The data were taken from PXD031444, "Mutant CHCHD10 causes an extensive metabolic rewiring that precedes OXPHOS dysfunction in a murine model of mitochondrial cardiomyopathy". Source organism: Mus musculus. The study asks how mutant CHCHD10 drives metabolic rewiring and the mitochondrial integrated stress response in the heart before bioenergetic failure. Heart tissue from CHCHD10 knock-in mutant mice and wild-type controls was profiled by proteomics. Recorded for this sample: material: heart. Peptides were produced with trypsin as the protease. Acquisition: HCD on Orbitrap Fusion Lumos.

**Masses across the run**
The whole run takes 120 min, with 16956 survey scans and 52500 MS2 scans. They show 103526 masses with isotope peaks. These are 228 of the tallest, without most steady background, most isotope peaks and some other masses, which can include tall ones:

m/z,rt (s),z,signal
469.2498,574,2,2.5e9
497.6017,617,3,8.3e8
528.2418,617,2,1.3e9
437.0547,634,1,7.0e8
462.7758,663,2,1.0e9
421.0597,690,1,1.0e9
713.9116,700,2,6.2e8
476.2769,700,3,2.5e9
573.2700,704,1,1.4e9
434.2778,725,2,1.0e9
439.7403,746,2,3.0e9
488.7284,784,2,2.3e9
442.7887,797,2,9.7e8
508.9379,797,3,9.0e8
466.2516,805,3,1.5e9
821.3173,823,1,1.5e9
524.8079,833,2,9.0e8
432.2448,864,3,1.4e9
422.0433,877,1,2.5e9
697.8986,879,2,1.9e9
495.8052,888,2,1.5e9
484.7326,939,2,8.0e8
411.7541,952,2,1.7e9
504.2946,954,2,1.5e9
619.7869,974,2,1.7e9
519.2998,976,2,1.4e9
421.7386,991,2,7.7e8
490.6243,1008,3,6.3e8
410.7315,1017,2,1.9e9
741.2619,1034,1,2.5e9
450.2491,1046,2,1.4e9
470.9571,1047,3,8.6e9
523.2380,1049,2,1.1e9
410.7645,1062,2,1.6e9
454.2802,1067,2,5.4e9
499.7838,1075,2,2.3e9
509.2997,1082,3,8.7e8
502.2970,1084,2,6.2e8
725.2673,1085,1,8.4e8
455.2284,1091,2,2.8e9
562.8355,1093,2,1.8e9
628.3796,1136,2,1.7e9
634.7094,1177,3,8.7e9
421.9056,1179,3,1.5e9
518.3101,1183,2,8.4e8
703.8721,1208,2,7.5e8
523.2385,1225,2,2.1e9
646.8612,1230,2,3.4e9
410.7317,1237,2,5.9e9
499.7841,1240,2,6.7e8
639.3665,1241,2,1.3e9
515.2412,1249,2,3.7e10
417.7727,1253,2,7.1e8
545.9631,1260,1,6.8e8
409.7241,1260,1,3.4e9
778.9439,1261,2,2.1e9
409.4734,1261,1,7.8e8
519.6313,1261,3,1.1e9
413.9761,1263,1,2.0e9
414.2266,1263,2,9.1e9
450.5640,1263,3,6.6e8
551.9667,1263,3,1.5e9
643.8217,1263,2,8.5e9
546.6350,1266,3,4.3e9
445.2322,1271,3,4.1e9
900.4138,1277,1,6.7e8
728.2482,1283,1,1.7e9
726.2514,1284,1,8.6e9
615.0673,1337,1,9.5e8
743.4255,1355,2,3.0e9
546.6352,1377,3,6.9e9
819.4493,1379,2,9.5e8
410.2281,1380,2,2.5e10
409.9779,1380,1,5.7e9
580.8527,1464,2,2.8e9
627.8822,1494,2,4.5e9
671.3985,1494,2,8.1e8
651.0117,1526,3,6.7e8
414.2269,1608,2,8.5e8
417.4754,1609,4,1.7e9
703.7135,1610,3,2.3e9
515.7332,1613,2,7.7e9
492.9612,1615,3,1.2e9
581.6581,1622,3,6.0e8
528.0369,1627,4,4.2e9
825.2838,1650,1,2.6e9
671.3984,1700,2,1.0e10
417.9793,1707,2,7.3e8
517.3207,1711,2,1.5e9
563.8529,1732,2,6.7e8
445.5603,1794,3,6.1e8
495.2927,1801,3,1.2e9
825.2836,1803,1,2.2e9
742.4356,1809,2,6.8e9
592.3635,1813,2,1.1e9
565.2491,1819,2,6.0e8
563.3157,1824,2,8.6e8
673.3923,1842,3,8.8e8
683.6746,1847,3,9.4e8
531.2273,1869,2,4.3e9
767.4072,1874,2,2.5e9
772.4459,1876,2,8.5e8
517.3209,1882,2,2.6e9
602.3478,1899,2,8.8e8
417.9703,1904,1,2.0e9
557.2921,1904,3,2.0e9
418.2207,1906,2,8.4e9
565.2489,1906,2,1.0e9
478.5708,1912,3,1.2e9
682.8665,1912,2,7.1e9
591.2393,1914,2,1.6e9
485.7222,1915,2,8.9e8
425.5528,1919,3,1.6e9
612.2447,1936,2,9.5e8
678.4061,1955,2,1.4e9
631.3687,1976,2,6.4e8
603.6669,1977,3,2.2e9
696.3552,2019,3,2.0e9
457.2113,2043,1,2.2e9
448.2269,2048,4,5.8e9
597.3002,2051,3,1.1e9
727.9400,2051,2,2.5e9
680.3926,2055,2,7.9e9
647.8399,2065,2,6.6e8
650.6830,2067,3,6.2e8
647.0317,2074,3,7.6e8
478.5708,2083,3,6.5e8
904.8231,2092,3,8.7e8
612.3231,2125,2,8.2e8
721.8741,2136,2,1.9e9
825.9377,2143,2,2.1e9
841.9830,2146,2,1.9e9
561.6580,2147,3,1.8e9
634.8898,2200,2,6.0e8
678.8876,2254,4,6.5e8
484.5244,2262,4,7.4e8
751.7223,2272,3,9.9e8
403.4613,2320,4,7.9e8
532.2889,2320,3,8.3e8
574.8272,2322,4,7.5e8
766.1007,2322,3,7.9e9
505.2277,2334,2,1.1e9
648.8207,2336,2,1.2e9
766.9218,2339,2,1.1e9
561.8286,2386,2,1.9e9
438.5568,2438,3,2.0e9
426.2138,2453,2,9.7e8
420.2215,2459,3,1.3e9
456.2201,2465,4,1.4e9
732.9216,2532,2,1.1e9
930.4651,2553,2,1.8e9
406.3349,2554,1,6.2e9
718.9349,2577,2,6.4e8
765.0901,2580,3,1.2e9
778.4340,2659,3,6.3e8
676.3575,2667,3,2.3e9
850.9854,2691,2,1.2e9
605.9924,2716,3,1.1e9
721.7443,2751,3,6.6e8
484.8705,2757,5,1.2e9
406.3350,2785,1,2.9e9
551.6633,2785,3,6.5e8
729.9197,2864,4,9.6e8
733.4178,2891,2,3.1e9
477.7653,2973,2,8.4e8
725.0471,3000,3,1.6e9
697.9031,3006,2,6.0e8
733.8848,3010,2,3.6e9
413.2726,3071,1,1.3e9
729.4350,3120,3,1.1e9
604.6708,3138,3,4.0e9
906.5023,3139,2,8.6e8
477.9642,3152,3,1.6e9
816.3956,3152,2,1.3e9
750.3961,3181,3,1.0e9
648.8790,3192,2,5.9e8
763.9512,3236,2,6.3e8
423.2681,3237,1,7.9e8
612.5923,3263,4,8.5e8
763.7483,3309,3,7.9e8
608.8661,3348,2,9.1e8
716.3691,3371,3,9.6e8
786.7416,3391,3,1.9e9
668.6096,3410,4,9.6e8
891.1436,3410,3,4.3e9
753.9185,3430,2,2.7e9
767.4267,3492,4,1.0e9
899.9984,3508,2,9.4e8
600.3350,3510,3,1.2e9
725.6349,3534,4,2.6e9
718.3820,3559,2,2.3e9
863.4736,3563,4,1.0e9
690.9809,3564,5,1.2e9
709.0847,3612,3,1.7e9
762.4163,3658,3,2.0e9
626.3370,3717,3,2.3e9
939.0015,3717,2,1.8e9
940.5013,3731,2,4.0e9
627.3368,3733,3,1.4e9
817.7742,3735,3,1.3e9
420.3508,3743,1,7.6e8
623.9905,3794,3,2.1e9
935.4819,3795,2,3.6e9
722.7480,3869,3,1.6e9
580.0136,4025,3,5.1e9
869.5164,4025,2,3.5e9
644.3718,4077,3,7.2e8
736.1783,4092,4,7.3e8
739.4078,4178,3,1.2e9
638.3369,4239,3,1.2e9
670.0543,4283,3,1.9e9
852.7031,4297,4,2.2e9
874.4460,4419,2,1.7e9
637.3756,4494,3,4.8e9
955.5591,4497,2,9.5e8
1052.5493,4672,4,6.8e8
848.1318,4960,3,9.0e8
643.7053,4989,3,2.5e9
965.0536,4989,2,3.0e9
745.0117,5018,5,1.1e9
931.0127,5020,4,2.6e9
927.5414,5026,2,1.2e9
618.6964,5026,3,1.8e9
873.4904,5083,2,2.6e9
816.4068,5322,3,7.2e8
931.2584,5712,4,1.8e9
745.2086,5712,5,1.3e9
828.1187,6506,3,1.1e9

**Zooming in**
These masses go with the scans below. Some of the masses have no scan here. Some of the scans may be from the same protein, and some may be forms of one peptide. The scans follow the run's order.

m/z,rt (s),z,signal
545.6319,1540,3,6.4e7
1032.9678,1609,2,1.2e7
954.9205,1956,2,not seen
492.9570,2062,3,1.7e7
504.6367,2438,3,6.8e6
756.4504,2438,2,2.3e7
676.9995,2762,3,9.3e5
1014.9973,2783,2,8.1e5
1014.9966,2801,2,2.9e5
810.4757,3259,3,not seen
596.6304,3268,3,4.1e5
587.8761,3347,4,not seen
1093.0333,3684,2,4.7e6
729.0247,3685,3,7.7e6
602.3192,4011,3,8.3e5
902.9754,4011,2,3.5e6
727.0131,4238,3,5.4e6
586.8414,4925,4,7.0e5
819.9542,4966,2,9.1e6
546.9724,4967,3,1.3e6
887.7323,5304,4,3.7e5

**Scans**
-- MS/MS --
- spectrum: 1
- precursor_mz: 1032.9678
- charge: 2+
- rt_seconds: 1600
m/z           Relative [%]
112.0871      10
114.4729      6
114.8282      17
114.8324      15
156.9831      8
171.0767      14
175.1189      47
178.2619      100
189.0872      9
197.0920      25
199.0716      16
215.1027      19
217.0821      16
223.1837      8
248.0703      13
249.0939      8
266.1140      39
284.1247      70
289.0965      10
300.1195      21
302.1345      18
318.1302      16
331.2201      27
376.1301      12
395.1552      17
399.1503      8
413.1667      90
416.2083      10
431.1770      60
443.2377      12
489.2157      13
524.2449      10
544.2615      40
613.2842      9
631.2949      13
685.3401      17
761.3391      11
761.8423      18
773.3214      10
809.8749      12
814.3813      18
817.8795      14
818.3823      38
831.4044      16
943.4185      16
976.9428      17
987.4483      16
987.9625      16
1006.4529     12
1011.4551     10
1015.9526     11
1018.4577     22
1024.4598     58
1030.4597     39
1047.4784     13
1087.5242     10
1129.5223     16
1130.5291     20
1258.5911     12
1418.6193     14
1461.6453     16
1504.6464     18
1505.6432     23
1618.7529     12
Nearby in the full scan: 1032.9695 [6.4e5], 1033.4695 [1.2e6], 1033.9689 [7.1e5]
Proposed peptide: (+42.01)-ATSELSC(+57.02)QVSEENQERR (prob. 0.99)
Source protein: Telethonin (Tcap, O70548)
Explained peaks:
* 175.1189 = y1 +R
* 331.2201 = y2 +R
* 831.4044 = y6
* 1047.4784 = y8 +SE
* 524.2449 = y8²⁺
* 761.3391 = y12²⁺
* 817.8795 = y13²⁺ +L
* 215.1027 = b2 +(+42.01)-AT
* 302.1345 = b3 +S
* 431.1770 = b4 +E
* 544.2615 = b5 +L
* 631.2949 = b6 +S
* 1018.4577 = b9 +C(+57.02)QV
* 443.2377 = y3-NH3
* 685.3401 = y5-NH3
* 814.3813 = y6-NH3
* 943.4185 = y7-NH3
* 1030.4597 = y8-NH3
* 1129.5223 = y9-NH3
* 1504.6464 = y12-NH3
* 197.0920 = b2-H2O
* 284.1247 = b3-H2O
* 413.1667 = b4-H2O
* 613.2842 = b6-H2O
* 1024.4598 = parent-NH3²⁺
* 171.0767 = int TS-H2O
* 189.0872 = int TS
* 199.0716 = int SE-H2O
* 217.0821 = int SE
* 248.0703 = int SC(+57.02)
* 289.0965 = int C(+57.02)Q
* 300.1195 = int TSE-H2O
* 318.1302 = int TSE
* 376.1301 = int SC(+57.02)Q
* 489.2157 = int LSC(+57.02)Q
* 112.0871 = Imm-R-NH3
* 761.8423 = y12²⁺ M+1
* 1130.5291 = y9-NH3 M+1
* 1505.6432 = y12-NH3 M+1

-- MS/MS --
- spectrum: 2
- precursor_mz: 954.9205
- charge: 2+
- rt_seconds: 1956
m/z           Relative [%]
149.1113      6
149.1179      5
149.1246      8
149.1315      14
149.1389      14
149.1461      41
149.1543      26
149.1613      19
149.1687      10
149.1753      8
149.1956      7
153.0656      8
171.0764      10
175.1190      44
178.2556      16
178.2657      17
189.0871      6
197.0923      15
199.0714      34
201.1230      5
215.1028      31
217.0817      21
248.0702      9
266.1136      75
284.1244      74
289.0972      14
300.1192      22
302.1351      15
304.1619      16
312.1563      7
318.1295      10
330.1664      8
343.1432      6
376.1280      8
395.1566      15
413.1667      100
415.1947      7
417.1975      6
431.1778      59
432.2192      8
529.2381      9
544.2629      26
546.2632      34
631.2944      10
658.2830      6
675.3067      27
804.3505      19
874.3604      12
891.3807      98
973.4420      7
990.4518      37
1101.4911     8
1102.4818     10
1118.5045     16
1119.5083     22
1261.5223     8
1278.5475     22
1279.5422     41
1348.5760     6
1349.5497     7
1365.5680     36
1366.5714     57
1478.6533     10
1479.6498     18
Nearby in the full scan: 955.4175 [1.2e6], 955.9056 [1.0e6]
Compared with scan 1, this peptide measures about 156.09 Da lighter. Shared peaks include that scan's b2, b3, b4, b5, b6 and y1. Shifted by that mass: that scan's y6 to 675.3067 (y5 here), y8 to 891.3807 (y7 here).
Proposed peptide: (+42.01)-ATSELSC(+57.02)QVSEENQER (prob. 0.99)
Source protein: Telethonin (Tcap, O70548)
Explained peaks:
* 175.1190 = y1 +R
* 304.1619 = y2 +E
* 432.2192 = y3 +Q
* 546.2632 = y4 +N
* 675.3067 = y5 +E
* 804.3505 = y6 +E
* 891.3807 = y7 +S
* 990.4518 = y8 +V
* 1118.5045 = y9 +Q
* 1278.5475 = y10 +C(+57.02)
* 1365.5680 = y11 +S
* 1478.6533 = y12 +L
* 215.1028 = b2 +(+42.01)-AT
* 302.1351 = b3 +S
* 431.1778 = b4 +E
* 544.2629 = b5 +L
* 631.2944 = b6 +S
* 415.1947 = y3-NH3
* 529.2381 = y4-NH3
* 658.2830 = y5-NH3
* 874.3604 = y7-NH3
* 1101.4911 = y9-NH3
* 1261.5223 = y10-NH3
* 197.0923 = b2-H2O
* 284.1244 = b3-H2O
* 413.1667 = b4-H2O
* 171.0764 = int TS-H2O
* 189.0871 = int TS
* 199.0714 = int SE-H2O
* 201.1230 = int LS
* 217.0817 = int SE
* 248.0702 = int SC(+57.02)
* 289.0972 = int C(+57.02)Q
* 300.1192 = int TSE-H2O
* 312.1563 = int SEL-H2O
* 318.1295 = int TSE
* 330.1664 = int SEL
* 376.1280 = int SC(+57.02)Q
* 417.1975 = int SELS
* 1119.5083 = y9 M+1
* 1366.5714 = y11 M+1

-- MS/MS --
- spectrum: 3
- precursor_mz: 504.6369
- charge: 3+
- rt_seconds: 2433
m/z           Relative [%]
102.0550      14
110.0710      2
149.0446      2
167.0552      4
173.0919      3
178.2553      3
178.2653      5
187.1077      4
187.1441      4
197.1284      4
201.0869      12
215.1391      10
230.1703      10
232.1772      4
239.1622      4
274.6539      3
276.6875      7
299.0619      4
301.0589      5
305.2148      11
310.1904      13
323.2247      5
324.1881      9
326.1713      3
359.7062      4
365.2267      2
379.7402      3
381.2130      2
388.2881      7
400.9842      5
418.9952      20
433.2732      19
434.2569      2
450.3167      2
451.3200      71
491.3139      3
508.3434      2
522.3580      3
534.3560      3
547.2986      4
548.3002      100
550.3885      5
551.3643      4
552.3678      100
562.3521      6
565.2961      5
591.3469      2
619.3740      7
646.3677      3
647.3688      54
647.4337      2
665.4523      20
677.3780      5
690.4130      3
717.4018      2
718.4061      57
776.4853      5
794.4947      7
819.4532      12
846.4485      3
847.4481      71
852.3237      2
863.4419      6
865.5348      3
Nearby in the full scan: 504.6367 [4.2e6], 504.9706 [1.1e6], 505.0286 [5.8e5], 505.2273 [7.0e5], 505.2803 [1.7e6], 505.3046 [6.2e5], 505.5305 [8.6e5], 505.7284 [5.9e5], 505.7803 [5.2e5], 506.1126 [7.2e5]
Proposed peptide: (+304.21)-QDVAEITK(+304.21) (prob. 0.99)
Source protein: Telethonin (Tcap, O70548)
Explained peaks:
* 451.3200 = y1 +K(+304.21)
* 552.3678 = y2 +T
* 276.6875 = y2²⁺
* 665.4523 = y3 +I
* 794.4947 = y4 +E
* 865.5348 = y5 +A
* 433.2732 = b1 +(+304.21)-Q
* 548.3002 = b2 +D
* 647.3688 = b3 +V
* 718.4061 = b4 +A
* 847.4481 = b5 +E
* 534.3560 = y2-H2O
* 776.4853 = y4-H2O
* 619.3740 = a3
* 690.4130 = a4
* 819.4532 = a5
* 173.0919 = int AE-CO
* 187.1441 = int IT-CO
* 197.1284 = int IT-H2O
* 201.0869 = int AE
* 215.1391 = int IT
* 102.0550 = Imm-E
* 305.2148 = whole tag

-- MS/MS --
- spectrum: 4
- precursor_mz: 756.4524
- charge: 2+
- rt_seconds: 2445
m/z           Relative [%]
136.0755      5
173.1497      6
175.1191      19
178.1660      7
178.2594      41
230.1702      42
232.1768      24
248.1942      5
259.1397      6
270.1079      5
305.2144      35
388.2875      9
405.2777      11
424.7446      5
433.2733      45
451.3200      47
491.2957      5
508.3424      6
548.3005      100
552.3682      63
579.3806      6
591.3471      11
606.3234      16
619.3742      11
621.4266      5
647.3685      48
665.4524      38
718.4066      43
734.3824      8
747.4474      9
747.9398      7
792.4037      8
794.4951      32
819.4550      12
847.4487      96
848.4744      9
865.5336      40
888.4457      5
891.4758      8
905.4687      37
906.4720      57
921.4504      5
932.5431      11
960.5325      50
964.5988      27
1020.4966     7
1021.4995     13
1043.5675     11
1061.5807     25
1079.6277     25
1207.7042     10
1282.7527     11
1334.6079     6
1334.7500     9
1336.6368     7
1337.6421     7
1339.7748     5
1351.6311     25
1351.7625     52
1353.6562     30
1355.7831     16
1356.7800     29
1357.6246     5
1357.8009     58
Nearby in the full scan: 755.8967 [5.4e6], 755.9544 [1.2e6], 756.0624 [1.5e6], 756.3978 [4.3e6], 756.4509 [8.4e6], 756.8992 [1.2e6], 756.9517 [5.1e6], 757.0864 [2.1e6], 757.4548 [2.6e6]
The same neutral mass as scan 3, at another charge and at about the same time. Shared peaks include that scan's b3, b4, b5, y1, y2, y3, y4 and y5.
Proposed peptide: (+304.21)-QDVAEITK(+304.21) (prob. 0.99)
Source protein: Telethonin (Tcap, O70548)
Explained peaks:
* 451.3200 = y1 +K(+304.21)
* 552.3682 = y2 +T
* 665.4524 = y3 +I
* 794.4951 = y4 +E
* 865.5336 = y5 +A
* 964.5988 = y6 +V
* 1079.6277 = y7 +D
* 433.2733 = b1 +(+304.21)-Q
* 548.3005 = b2 +D
* 647.3685 = b3 +V
* 718.4066 = b4 +A
* 847.4487 = b5 +E
* 960.5325 = b6 +I
* 1061.5807 = b7 +T
* 1043.5675 = b7-H2O
* 405.2777 = a1
* 619.3742 = a3
* 819.4550 = a5
* 932.5431 = a6
* 747.4474 = parent-H2O²⁺
* 747.9398 = parent-NH3²⁺
* 305.2144 = whole tag

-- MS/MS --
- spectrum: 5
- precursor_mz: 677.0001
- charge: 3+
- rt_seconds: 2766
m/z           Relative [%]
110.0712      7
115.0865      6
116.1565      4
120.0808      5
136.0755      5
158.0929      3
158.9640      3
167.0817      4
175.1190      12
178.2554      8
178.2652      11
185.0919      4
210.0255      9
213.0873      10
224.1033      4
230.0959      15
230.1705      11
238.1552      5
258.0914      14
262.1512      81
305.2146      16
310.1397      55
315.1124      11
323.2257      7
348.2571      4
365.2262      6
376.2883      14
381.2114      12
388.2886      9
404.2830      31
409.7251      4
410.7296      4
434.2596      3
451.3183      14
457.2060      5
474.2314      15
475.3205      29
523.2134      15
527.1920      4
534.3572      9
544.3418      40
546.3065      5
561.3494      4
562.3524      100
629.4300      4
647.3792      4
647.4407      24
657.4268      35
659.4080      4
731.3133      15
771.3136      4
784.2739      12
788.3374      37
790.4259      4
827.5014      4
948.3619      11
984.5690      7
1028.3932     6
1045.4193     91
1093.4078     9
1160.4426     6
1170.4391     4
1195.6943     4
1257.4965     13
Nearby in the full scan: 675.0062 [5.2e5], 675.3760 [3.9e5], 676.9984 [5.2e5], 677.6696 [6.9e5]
Proposed peptide: (+304.21)-VASLPPDPC(+57.02)GPC(+57.02)PDSR (prob. 0.99)
Source protein: ADAMTS-like 5 (Adamtsl5, D3Z689)
Explained peaks:
* 175.1190 = y1 +R
* 262.1512 = y2 +S
* 474.2314 = y4 +PD
* 731.3133 = y6 +PC(+57.02)
* 788.3374 = y7 +G
* 948.3619 = y8 +C(+57.02)
* 1045.4193 = y9 +P
* 523.2134 = y9²⁺
* 1160.4426 = y10 +D
* 1257.4965 = y11 +P
* 404.2830 = b1 +(+304.21)-V
* 475.3205 = b2 +A
* 562.3524 = b3 +S
* 984.5690 = b7
* 158.0929 = y1-NH3
* 457.2060 = y4-NH3
* 771.3136 = y7-NH3
* 1028.3932 = y9-NH3
* 544.3418 = b3-H2O
* 657.4268 = b4-H2O
* 376.2883 = a1
* 534.3572 = a3
* 185.0919 = int PD-CO
* 213.0873 = int PD
* 230.0959 = int PC(+57.02)-CO
* 258.0914 = int PC(+57.02)
* 310.1397 = int PPD
* 315.1124 = int PC(+57.02)G
* 527.1920 = int PDPC(+57.02)G
* 305.2146 = whole tag

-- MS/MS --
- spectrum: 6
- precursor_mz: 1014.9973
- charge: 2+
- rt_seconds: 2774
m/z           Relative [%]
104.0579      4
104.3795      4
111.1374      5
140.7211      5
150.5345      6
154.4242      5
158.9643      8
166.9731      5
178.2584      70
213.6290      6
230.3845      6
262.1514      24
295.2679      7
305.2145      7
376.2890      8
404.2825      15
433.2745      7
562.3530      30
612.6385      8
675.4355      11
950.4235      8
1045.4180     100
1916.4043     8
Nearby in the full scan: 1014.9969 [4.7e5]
The same neutral mass as scan 5, in a different charge state and at about the same time. Shared peaks include that scan's b1, b3, y2 and y9.
Proposed peptide: (+304.21)-VASLPPDPC(+57.02)GPC(+57.02)PDSR (prob. 0.90)
Source protein: ADAMTS-like 5 (Adamtsl5, D3Z689)
Explained peaks:
* 262.1514 = y2 +SR
* 1045.4180 = y9
* 404.2825 = b1 +(+304.21)-V
* 562.3530 = b3 +AS
* 675.4355 = b4 +L
* 376.2890 = a1
* 305.2145 = whole tag

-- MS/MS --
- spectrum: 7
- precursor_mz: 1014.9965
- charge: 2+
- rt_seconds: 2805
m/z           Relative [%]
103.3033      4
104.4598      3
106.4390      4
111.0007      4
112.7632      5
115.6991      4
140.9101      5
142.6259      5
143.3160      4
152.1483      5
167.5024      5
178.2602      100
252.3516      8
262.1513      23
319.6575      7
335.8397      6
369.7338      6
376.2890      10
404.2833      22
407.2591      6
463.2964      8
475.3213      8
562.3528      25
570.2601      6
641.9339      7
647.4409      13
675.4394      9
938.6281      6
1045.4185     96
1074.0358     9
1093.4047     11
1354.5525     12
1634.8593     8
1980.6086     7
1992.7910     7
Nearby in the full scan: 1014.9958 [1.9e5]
The same neutral mass as scan 5, at another charge. The peaks in common include scan 5's b1, b2, b3, y2 and y9.
Proposed peptide: (+304.21)-VASLPPDPC(+57.02)GPC(+57.02)PDSR (prob. 0.90)
Source protein: ADAMTS-like 5 (Adamtsl5, D3Z689)
Explained peaks:
* 262.1513 = y2 +SR
* 1045.4185 = y9
* 1354.5525 = y12 +PPD
* 404.2833 = b1 +(+304.21)-V
* 475.3213 = b2 +A
* 562.3528 = b3 +S
* 675.4394 = b4 +L
* 376.2890 = a1
* 647.4409 = a4

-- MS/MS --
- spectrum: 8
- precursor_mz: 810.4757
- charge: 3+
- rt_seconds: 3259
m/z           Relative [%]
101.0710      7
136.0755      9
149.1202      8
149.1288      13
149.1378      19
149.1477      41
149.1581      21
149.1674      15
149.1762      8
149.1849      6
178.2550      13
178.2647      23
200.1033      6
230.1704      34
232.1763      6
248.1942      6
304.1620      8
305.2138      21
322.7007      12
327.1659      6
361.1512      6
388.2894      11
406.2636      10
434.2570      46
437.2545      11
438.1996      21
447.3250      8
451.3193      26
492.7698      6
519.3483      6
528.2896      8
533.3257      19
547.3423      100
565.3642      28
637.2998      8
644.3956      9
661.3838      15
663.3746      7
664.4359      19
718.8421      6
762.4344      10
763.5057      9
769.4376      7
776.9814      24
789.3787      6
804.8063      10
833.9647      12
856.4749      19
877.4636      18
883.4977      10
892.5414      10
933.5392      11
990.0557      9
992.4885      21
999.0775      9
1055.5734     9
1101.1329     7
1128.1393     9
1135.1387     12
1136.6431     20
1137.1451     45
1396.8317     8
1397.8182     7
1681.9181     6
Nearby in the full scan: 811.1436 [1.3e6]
Proposed peptide: (+304.21)-EVQTN(+0.98)DLK(+304.21)EVVNK(+304.21) (prob. 0.99)
Source protein: Small ribosomal subunit protein eS1 (Rps3a, P97351)
Explained peaks:
* 451.3193 = y1 +K(+304.21)
* 565.3642 = y2 +N
* 664.4359 = y3 +V
* 763.5057 = y4 +V
* 892.5414 = y5 +E
* 776.9814 = y8²⁺ +DLK(+304.21)
* 434.2570 = b1 +(+304.21)-E
* 533.3257 = b2 +V
* 661.3838 = b3 +Q
* 762.4344 = b4 +T
* 877.4636 = b5 +N(+0.98)
* 992.4885 = b6 +D
* 769.4376 = b8²⁺ +LK(+304.21)
* 833.9647 = b9²⁺ +E
* 883.4977 = b10²⁺ +V
* 990.0557 = b12²⁺ +VN
* 406.2636 = a1
* 804.8063 = parent-NH3³⁺
* 101.0710 = Imm-Q
* 305.2138 = whole tag

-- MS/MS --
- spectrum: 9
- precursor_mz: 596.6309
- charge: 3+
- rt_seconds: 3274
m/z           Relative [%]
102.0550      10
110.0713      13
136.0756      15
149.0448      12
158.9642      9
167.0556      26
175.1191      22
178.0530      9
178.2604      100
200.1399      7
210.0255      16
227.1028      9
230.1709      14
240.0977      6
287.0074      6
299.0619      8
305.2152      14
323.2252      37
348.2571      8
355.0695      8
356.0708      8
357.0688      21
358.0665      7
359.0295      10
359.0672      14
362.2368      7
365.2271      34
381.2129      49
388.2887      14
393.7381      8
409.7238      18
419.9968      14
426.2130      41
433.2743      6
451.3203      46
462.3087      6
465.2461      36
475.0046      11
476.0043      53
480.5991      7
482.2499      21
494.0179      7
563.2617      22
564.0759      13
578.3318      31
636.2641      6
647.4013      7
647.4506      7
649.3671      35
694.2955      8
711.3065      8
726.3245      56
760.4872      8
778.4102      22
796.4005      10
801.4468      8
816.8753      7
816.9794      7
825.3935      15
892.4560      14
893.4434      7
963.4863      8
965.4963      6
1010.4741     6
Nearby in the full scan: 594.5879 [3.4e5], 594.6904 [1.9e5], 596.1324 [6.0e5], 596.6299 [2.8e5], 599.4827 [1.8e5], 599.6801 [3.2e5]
Proposed peptide: (+304.21)-C(+57.02)LAENAVYLC(+57.02)DR (prob. 0.99)
Source protein: Ubiquitin carboxyl-terminal hydrolase 9X (Usp9x, P70398)
Explained peaks:
* 175.1191 = y1 +R
* 563.2617 = y4 +LC(+57.02)D
* 726.3245 = y5 +Y
* 825.3935 = y6 +V
* 1010.4741 = y8 +NA
* 465.2461 = b1 +(+304.21)-C(+57.02)
* 578.3318 = b2 +L
* 649.3671 = b3 +A
* 778.4102 = b4 +E
* 892.4560 = b5 +N
* 963.4863 = b6 +A
* 102.0550 = Imm-E
* 136.0756 = Imm-Y
* 305.2152 = whole tag

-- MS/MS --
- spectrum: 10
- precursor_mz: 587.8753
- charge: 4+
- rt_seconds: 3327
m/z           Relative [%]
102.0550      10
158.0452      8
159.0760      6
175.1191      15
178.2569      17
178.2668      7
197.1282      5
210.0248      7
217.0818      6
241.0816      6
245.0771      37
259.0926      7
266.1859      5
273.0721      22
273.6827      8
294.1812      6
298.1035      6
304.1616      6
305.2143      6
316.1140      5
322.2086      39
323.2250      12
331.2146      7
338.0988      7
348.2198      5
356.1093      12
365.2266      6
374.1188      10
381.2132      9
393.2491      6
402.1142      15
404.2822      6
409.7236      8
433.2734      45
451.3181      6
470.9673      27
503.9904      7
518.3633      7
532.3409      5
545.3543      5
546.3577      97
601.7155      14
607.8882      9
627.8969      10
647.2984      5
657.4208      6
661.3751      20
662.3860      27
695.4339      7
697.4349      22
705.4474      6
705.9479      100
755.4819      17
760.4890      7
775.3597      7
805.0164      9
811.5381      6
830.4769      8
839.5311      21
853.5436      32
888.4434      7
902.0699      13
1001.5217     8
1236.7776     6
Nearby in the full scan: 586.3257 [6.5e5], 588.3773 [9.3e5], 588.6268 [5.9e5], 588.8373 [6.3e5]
Proposed peptide: (+304.21)-QLPPVVPVSK(+304.21)PGPLRR (prob. 0.99)
Source protein: Telethonin (Tcap, O70548)
Explained peaks:
* 175.1191 = y1 +R
* 695.4339 = y6
* 348.2198 = y6²⁺
* 607.8882 = y8²⁺ +SK(+304.21)
* 657.4208 = y9²⁺ +V
* 705.9479 = y10²⁺ +P
* 470.9673 = y10³⁺
* 755.4819 = y11²⁺ +V
* 503.9904 = y11³⁺
* 805.0164 = y12²⁺ +V
* 853.5436 = y13²⁺ +P
* 902.0699 = y14²⁺ +P
* 601.7155 = y14³⁺
* 433.2734 = b1 +(+304.21)-Q
* 546.3577 = b2 +L
* 839.5311 = b5 +PPV
* 697.4349 = y10-NH3²⁺
* 518.3633 = a2
* 811.5381 = a5
* 197.1282 = int PV
* 294.1812 = int PPV
* 393.2491 = int PPVV
* 305.2143 = whole tag

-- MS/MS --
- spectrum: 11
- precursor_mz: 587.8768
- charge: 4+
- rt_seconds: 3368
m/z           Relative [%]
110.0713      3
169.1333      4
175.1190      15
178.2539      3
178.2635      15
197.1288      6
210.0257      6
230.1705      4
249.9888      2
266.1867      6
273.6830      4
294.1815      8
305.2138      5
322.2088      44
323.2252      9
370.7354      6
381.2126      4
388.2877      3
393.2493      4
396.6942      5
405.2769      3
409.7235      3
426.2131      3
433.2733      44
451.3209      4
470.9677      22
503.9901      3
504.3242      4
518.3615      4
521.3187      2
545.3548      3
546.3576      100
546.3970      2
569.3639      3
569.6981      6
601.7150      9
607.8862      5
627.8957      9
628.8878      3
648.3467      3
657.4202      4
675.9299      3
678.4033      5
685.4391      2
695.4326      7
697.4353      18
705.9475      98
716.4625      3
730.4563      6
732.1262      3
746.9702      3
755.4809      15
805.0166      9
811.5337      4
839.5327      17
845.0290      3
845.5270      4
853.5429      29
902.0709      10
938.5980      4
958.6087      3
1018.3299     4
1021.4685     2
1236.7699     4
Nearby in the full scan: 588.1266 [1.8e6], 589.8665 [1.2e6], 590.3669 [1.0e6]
The same precursor as scan 10. The peaks in common include scan 10's y10²⁺, y10³⁺, y11²⁺, y11³⁺, y12²⁺, y13²⁺, y14²⁺ and y14³⁺.
Proposed peptide: (+304.21)-QLPPVVPVSK(+304.21)PGPLRR (prob. 0.99)
Source protein: Telethonin (Tcap, O70548)
Explained peaks:
* 175.1190 = y1 +R
* 695.4326 = y6
* 607.8862 = y8²⁺ +SK(+304.21)
* 657.4202 = y9²⁺ +V
* 705.9475 = y10²⁺ +P
* 470.9677 = y10³⁺
* 755.4809 = y11²⁺ +V
* 503.9901 = y11³⁺
* 805.0166 = y12²⁺ +V
* 853.5429 = y13²⁺ +P
* 569.3639 = y13³⁺
* 902.0709 = y14²⁺ +P
* 601.7150 = y14³⁺
* 958.6087 = y15²⁺ +L
* 433.2733 = b1 +(+304.21)-Q
* 546.3576 = b2 +L
* 839.5327 = b5 +PPV
* 938.5980 = b6 +V
* 678.4033 = y6-NH3
* 697.4353 = y10-NH3²⁺
* 746.9702 = y11-NH3²⁺
* 845.0290 = y13-NH3²⁺
* 405.2769 = a1
* 518.3615 = a2
* 811.5337 = a5
* 169.1333 = int PV-CO
* 197.1288 = int PV
* 294.1815 = int PPV
* 393.2493 = int PPVV
* 521.3187 = int PGPLR
* 716.4625 = int PVSK(+304.21)
* 305.2138 = whole tag
* 504.3242 = y11³⁺ M+1
* 569.6981 = y13³⁺ M+1
* 845.5270 = y13-NH3²⁺ M+1

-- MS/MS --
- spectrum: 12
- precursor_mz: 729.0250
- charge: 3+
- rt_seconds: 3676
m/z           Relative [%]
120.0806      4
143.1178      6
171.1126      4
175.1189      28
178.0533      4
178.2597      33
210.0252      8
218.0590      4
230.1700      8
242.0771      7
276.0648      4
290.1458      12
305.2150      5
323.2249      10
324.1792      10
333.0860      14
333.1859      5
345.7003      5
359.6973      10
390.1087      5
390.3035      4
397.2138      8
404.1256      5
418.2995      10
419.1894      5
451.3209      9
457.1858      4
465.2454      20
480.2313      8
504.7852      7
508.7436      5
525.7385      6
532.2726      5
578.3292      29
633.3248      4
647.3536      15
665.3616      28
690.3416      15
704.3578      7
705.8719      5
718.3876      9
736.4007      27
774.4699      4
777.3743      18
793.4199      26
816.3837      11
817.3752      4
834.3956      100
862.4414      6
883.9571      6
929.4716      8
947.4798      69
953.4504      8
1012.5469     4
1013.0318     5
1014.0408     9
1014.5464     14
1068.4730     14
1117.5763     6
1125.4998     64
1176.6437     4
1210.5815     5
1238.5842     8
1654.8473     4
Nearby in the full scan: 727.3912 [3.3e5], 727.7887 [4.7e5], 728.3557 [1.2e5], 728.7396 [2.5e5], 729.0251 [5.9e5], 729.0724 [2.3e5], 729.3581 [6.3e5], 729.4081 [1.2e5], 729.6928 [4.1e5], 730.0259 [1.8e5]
Proposed peptide: (+304.21)-C(+57.02)LSAGC(+57.02)DGILGSGTLEDR (prob. 0.99)
Source protein: ADAMTS-like 5 (Adamtsl5, D3Z689)
Explained peaks:
* 175.1189 = y1 +R
* 290.1458 = y2 +D
* 419.1894 = y3 +E
* 532.2726 = y4 +L
* 633.3248 = y5 +T
* 690.3416 = y6 +G
* 777.3743 = y7 +S
* 834.3956 = y8 +G
* 947.4798 = y9 +L
* 1117.5763 = y11 +GI
* 465.2454 = b1 +(+304.21)-C(+57.02)
* 578.3292 = b2 +L
* 665.3616 = b3 +S
* 736.4007 = b4 +A
* 793.4199 = b5 +G
* 953.4504 = b6 +C(+57.02)
* 1068.4730 = b7 +D
* 1125.4998 = b8 +G
* 1238.5842 = b9 +I
* 816.3837 = y8-H2O
* 817.3752 = y8-NH3
* 929.4716 = y9-H2O
* 647.3536 = b3-H2O
* 718.3876 = b4-H2O
* 1210.5815 = a9
* 143.1178 = int GI-CO
* 171.1126 = int GI
* 218.0590 = int GC(+57.02)
* 276.0648 = int C(+57.02)D
* 333.0860 = int GC(+57.02)D
* 390.1087 = int GC(+57.02)DG
* 404.1256 = int AGC(+57.02)D
* 305.2150 = whole tag

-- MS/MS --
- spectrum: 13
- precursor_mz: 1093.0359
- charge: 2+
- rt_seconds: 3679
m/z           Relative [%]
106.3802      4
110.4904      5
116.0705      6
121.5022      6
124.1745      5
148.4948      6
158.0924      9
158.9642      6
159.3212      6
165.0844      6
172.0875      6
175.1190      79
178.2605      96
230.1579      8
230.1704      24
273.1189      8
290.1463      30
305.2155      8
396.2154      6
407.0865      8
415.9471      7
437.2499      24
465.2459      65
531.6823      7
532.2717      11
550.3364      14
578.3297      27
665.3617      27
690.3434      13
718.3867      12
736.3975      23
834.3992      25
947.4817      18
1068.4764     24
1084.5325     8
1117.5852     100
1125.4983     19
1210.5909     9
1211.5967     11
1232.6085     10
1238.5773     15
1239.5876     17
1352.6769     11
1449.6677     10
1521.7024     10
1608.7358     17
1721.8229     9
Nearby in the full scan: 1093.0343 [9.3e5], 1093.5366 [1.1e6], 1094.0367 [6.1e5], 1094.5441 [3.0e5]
The same neutral mass as scan 12, in a different charge state and at about the same time. Shared peaks include scan 12's b9, y1, y2, y4, y6, y8, y9 and y11.
Proposed peptide: (+304.21)-C(+57.02)LSAGC(+57.02)DGILGSGTLEDR (prob. 0.99)
Source protein: ADAMTS-like 5 (Adamtsl5, D3Z689)
Explained peaks:
* 175.1190 = y1 +R
* 290.1463 = y2 +D
* 532.2717 = y4 +LE
* 690.3434 = y6 +GT
* 834.3992 = y8 +GS
* 947.4817 = y9 +L
* 1117.5852 = y11 +GI
* 1232.6085 = y12 +D
* 1449.6677 = y14 +GC(+57.02)
* 465.2459 = b1 +(+304.21)-C(+57.02)
* 578.3297 = b2 +L
* 665.3617 = b3 +S
* 736.3975 = b4 +A
* 1068.4764 = b7 +GC(+57.02)D
* 1125.4983 = b8 +G
* 1238.5773 = b9 +I
* 158.0924 = y1-NH3
* 273.1189 = y2-NH3
* 718.3867 = b4-H2O
* 437.2499 = a1
* 550.3364 = a2
* 1210.5909 = a9
* 305.2155 = whole tag
* 1211.5967 = a9 M+1
* 1239.5876 = b9 M+1

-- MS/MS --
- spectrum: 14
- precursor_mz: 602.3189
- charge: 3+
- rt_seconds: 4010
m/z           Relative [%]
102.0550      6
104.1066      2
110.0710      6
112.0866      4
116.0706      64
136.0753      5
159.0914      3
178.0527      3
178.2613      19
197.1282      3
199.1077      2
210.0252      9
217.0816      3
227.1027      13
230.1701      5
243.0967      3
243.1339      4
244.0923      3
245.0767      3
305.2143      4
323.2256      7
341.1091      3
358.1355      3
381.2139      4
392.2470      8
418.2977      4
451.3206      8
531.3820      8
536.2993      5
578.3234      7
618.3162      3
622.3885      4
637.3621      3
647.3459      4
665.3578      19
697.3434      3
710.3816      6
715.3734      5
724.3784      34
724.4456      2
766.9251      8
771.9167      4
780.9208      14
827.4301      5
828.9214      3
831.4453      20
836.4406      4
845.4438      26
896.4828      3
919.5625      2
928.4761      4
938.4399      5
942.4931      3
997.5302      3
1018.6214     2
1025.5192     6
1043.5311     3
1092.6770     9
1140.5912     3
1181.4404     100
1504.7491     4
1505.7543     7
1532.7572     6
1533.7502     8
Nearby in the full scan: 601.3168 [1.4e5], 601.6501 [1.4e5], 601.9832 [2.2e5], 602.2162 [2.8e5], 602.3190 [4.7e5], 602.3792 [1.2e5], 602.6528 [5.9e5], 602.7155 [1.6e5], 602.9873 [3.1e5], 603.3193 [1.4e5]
Proposed peptide: (+304.21)-SWSPTGERLELEP (prob. 0.99)
Source protein: Hematopoietic progenitor cell antigen CD34 (Cd34, Q3TJP6)
Explained peaks:
* 116.0706 = y1 +P
* 942.4931 = y8
* 1043.5311 = y9 +T
* 1140.5912 = y10 +P
* 392.2470 = b1 +(+304.21)-S
* 578.3234 = b2 +W
* 665.3578 = b3 +S
* 724.3784 = b10²⁺
* 780.9208 = b11²⁺ +L
* 845.4438 = b12²⁺ +E
* 227.1027 = y2-H2O
* 1025.5192 = y9-H2O
* 647.3459 = b3-H2O
* 715.3734 = b10-H2O²⁺
* 771.9167 = b11-H2O²⁺
* 836.4406 = b12-H2O²⁺
* 637.3621 = a3
* 199.1077 = int PT
* 243.1339 = int LE
* 102.0550 = Imm-E
* 112.0866 = Imm-R-NH3
* 159.0914 = Imm-W
* 305.2143 = whole tag

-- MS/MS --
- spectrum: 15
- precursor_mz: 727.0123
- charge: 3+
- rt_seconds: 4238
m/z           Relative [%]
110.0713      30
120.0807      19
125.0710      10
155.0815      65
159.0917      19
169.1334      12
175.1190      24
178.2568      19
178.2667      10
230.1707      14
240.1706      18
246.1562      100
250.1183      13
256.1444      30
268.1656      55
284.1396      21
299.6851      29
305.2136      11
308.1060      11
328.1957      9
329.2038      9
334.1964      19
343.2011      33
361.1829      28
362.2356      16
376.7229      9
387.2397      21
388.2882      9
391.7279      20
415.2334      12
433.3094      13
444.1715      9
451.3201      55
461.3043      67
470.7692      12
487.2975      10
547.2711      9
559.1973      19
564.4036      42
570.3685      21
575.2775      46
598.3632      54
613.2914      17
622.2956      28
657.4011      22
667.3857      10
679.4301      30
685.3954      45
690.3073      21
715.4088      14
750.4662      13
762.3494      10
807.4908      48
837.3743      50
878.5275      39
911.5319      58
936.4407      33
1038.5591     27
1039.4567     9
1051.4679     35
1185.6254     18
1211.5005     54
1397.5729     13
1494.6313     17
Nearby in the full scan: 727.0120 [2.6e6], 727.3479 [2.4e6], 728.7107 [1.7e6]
Proposed peptide: (+304.21)-GVHSPWC(+57.02)DVFDVDDAR (prob. 0.99)
Source protein: Multiple inositol polyphosphate phosphatase 1 (Minpp1, Q9Z2L6)
Explained peaks:
* 175.1190 = y1 +R
* 246.1562 = y2 +A
* 361.1829 = y3 +D
* 575.2775 = y5 +VD
* 690.3073 = y6 +D
* 837.3743 = y7 +F
* 936.4407 = y8 +V
* 1051.4679 = y9 +D
* 1211.5005 = y10 +C(+57.02)
* 1397.5729 = y11 +W
* 1494.6313 = y12 +P
* 362.2356 = b1 +(+304.21)-G
* 461.3043 = b2 +V
* 598.3632 = b3 +H
* 299.6851 = b3²⁺
* 685.3954 = b4 +S
* 343.2011 = b4²⁺
* 391.7279 = b5²⁺ +P
* 622.2956 = b8²⁺ +WC(+57.02)D
* 667.3857 = b4-H2O
* 334.1964 = b4-H2O²⁺
* 613.2914 = b8-H2O²⁺
* 433.3094 = a2
* 570.3685 = a3
* 657.4011 = a4
* 256.1444 = int PW-CO
* 284.1396 = int PW
* 444.1715 = int PWC(+57.02)
* 559.1973 = int PWC(+57.02)D
* 110.0713 = Imm-H
* 120.0807 = Imm-F
* 159.0917 = Imm-W
* 305.2136 = whole tag

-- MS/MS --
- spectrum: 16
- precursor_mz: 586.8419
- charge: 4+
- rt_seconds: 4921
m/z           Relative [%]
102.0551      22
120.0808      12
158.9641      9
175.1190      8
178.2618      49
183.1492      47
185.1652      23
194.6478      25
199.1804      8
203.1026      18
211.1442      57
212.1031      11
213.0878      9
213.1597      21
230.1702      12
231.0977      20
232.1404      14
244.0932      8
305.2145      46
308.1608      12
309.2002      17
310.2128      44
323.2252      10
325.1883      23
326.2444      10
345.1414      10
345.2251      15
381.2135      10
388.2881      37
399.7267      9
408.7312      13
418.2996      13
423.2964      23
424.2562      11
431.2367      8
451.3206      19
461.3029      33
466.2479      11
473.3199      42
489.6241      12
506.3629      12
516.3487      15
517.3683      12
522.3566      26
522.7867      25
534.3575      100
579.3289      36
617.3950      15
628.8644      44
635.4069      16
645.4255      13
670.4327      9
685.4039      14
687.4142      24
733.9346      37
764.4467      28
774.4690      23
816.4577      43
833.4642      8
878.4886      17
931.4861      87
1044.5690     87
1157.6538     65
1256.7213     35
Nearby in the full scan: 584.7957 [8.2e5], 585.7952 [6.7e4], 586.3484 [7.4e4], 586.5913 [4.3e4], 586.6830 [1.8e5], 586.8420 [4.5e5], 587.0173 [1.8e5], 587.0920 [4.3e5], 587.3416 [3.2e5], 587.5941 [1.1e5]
Proposed peptide: no confident match

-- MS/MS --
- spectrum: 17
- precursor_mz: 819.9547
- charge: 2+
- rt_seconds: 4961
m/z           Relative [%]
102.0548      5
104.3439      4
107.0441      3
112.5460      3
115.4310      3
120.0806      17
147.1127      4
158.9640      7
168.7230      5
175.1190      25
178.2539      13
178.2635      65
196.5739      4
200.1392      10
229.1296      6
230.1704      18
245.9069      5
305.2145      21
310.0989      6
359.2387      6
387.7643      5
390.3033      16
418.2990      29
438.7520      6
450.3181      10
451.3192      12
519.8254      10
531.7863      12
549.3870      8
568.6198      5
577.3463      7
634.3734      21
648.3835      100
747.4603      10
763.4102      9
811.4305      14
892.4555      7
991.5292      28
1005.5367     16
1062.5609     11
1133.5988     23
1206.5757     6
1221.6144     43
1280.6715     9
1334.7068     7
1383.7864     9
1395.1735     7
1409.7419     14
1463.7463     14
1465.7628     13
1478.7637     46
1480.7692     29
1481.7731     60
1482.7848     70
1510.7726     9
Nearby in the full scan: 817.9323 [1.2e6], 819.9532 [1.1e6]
Proposed peptide: (+304.21)-ISEIEDAAFLAR (prob. 0.99)
Source protein: Erlin-2 (Erlin2, Q8BFZ9) (or a close relative)
Explained peaks:
* 175.1190 = y1 +R
* 359.2387 = y3 +LA
* 577.3463 = y5 +AF
* 648.3835 = y6 +A
* 763.4102 = y7 +D
* 892.4555 = y8 +E
* 1005.5367 = y9 +I
* 1221.6144 = y11 +SE
* 418.2990 = b1 +(+304.21)-I
* 634.3734 = b3 +SE
* 747.4603 = b4 +I
* 991.5292 = b6 +ED
* 1062.5609 = b7 +A
* 1133.5988 = b8 +A
* 1280.6715 = b9 +F
* 229.1296 = y2-NH3
* 390.3033 = a1
* 102.0548 = Imm-E
* 120.0806 = Imm-F
* 305.2145 = whole tag

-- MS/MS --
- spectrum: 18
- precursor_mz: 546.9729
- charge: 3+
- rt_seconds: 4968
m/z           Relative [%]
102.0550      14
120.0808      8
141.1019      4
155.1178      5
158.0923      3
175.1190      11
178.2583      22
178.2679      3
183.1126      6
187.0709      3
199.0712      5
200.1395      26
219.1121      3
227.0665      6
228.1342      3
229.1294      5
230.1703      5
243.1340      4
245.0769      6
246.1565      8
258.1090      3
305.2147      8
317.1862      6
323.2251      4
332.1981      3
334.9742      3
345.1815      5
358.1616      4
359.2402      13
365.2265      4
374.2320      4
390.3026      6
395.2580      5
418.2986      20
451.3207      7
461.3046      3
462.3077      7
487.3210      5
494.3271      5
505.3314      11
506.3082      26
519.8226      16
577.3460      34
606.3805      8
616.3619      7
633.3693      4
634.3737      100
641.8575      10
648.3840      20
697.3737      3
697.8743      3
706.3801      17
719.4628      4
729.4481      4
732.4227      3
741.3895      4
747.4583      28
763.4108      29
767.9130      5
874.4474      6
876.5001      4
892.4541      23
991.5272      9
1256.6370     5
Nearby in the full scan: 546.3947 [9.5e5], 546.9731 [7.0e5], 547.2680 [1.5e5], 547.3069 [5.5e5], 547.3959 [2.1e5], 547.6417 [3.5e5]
Same neutral mass as scan 17, at another charge and at about the same time. The peaks in common include scan 17's b4, b6, y1, y3, y5, y6, y7 and y8.
Proposed peptide: (+304.21)-ISEIEDAAFLAR (prob. 0.99)
Source protein: Erlin-2 (Erlin2, Q8BFZ9) (or a close relative)
Explained peaks:
* 175.1190 = y1 +R
* 246.1565 = y2 +A
* 359.2402 = y3 +L
* 506.3082 = y4 +F
* 577.3460 = y5 +A
* 648.3840 = y6 +A
* 763.4108 = y7 +D
* 892.4541 = y8 +E
* 418.2986 = b1 +(+304.21)-I
* 505.3314 = b2 +S
* 634.3737 = b3 +E
* 747.4583 = b4 +I
* 876.5001 = b5 +E
* 991.5272 = b6 +D
* 158.0923 = y1-NH3
* 229.1294 = y2-NH3
* 874.4474 = y8-H2O
* 487.3210 = b2-H2O
* 616.3619 = b3-H2O
* 729.4481 = b4-H2O
* 390.3026 = a1
* 606.3805 = a3
* 719.4628 = a4
* 187.0709 = int DA
* 219.1121 = int AF
* 227.0665 = int ED-H2O
* 243.1340 = int EI
* 245.0769 = int ED
* 258.1090 = int DAA
* 332.1981 = int AFL
* 358.1616 = int IED
* 102.0550 = Imm-E
* 120.0808 = Imm-F
* 305.2147 = whole tag

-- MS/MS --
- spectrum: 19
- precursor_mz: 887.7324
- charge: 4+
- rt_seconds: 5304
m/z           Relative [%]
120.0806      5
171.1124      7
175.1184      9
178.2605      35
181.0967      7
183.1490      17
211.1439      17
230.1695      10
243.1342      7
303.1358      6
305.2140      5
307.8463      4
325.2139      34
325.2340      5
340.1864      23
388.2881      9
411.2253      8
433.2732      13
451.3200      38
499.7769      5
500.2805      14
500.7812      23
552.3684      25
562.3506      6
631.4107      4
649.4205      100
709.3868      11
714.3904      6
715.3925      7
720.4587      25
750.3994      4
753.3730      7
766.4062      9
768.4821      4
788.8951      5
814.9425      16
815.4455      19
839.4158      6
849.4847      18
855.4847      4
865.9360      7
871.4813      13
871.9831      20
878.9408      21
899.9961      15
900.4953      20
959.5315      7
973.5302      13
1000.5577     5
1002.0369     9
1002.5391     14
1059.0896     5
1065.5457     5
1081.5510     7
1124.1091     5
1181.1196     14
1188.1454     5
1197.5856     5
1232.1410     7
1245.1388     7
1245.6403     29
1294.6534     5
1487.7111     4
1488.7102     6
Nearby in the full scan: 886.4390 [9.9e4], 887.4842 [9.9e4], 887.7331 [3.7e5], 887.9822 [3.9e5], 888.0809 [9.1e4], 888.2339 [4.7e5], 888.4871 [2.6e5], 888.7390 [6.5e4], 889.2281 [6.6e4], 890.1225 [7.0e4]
Proposed peptide: (+304.21)-QFEGLSDDK(+304.21)LGFGLEDEPLEAPTK(+304.21) (prob. 0.99)
Source protein: Erlin-2 (Erlin2, Q8BFZ9)
Explained peaks:
* 451.3200 = y1 +K(+304.21)
* 552.3684 = y2 +T
* 649.4205 = y3 +P
* 325.2139 = y3²⁺
* 720.4587 = y4 +A
* 433.2732 = b1 +(+304.21)-Q
* 709.3868 = b3 +FE
* 766.4062 = b4 +G
* 1081.5510 = b7 +LSD
* 814.9425 = b9²⁺ +DK(+304.21)
* 871.4813 = b10²⁺ +L
* 899.9961 = b11²⁺ +G
* 973.5302 = b12²⁺ +F
* 1002.0369 = b13²⁺ +G
* 1245.1388 = b17²⁺
* 631.4107 = y3-H2O
* 171.1124 = int GL
* 183.1490 = int PL-CO
* 211.1439 = int PL
* 243.1342 = int LE
* 340.1864 = int EPL
* 411.2253 = int PLEA
* 750.3994 = int SDDK(+304.21)
* 120.0806 = Imm-F
* 305.2140 = whole tag
* 815.4455 = b9²⁺ M+1
* 871.9831 = b10²⁺ M+1
* 900.4953 = b11²⁺ M+1
* 1002.5391 = b13²⁺ M+1

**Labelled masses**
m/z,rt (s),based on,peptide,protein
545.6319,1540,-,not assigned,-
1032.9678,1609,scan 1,(+42.01)-ATSELSC(+57.02)QVSEENQERR,Tcap
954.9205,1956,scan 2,(+42.01)-ATSELSC(+57.02)QVSEENQER,Tcap
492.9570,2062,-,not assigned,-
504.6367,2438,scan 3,(+304.21)-QDVAEITK(+304.21),Tcap
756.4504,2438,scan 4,(+304.21)-QDVAEITK(+304.21),Tcap
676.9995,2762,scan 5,(+304.21)-VASLPPDPC(+57.02)GPC(+57.02)PDSR,Adamtsl5
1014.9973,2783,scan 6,(+304.21)-VASLPPDPC(+57.02)GPC(+57.02)PDSR,Adamtsl5
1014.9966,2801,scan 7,(+304.21)-VASLPPDPC(+57.02)GPC(+57.02)PDSR,Adamtsl5
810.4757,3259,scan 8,(+304.21)-EVQTN(+0.98)DLK(+304.21)EVVNK(+304.21),Rps3a
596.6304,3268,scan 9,(+304.21)-C(+57.02)LAENAVYLC(+57.02)DR,Usp9x
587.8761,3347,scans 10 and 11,(+304.21)-QLPPVVPVSK(+304.21)PGPLRR,Tcap
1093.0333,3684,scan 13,(+304.21)-C(+57.02)LSAGC(+57.02)DGILGSGTLEDR,Adamtsl5
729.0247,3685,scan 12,(+304.21)-C(+57.02)LSAGC(+57.02)DGILGSGTLEDR,Adamtsl5
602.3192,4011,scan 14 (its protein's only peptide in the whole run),(+304.21)-SWSPTGERLELEP,Cd34 (rests on one peptide)
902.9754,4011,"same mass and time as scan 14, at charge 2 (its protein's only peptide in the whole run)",(+304.21)-SWSPTGERLELEP,Cd34 (rests on one peptide)
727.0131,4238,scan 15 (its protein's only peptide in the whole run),(+304.21)-GVHSPWC(+57.02)DVFDVDDAR,Minpp1 (rests on one peptide)
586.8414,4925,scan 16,not assigned,-
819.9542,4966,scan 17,(+304.21)-ISEIEDAAFLAR,Erlin2 (or a close relative)
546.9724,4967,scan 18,(+304.21)-ISEIEDAAFLAR,Erlin2 (or a close relative)
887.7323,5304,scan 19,(+304.21)-QFEGLSDDK(+304.21)LGFGLEDEPLEAPTK(+304.21),Erlin2

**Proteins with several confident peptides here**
- Scans 1, 2, 3, 4, 10 and 11: 4 peptides of Telethonin (Tcap, O70548). These scans cover residues 2-18 and 131-154 of its 167 residues.
- Scans 5, 6, 7, 12 and 13: 2 peptides of ADAMTS-like 5 (Adamtsl5, D3Z689). These scans cover residues 173-190 and 356-371 of its 485 residues.
- Scans 17, 18 and 19: 2 peptides of Erlin-2 (Erlin2, Q8BFZ9). These scans cover residues 242-253 and 315-338 of its 340 residues. 1 of the peptides could also come from a close relative.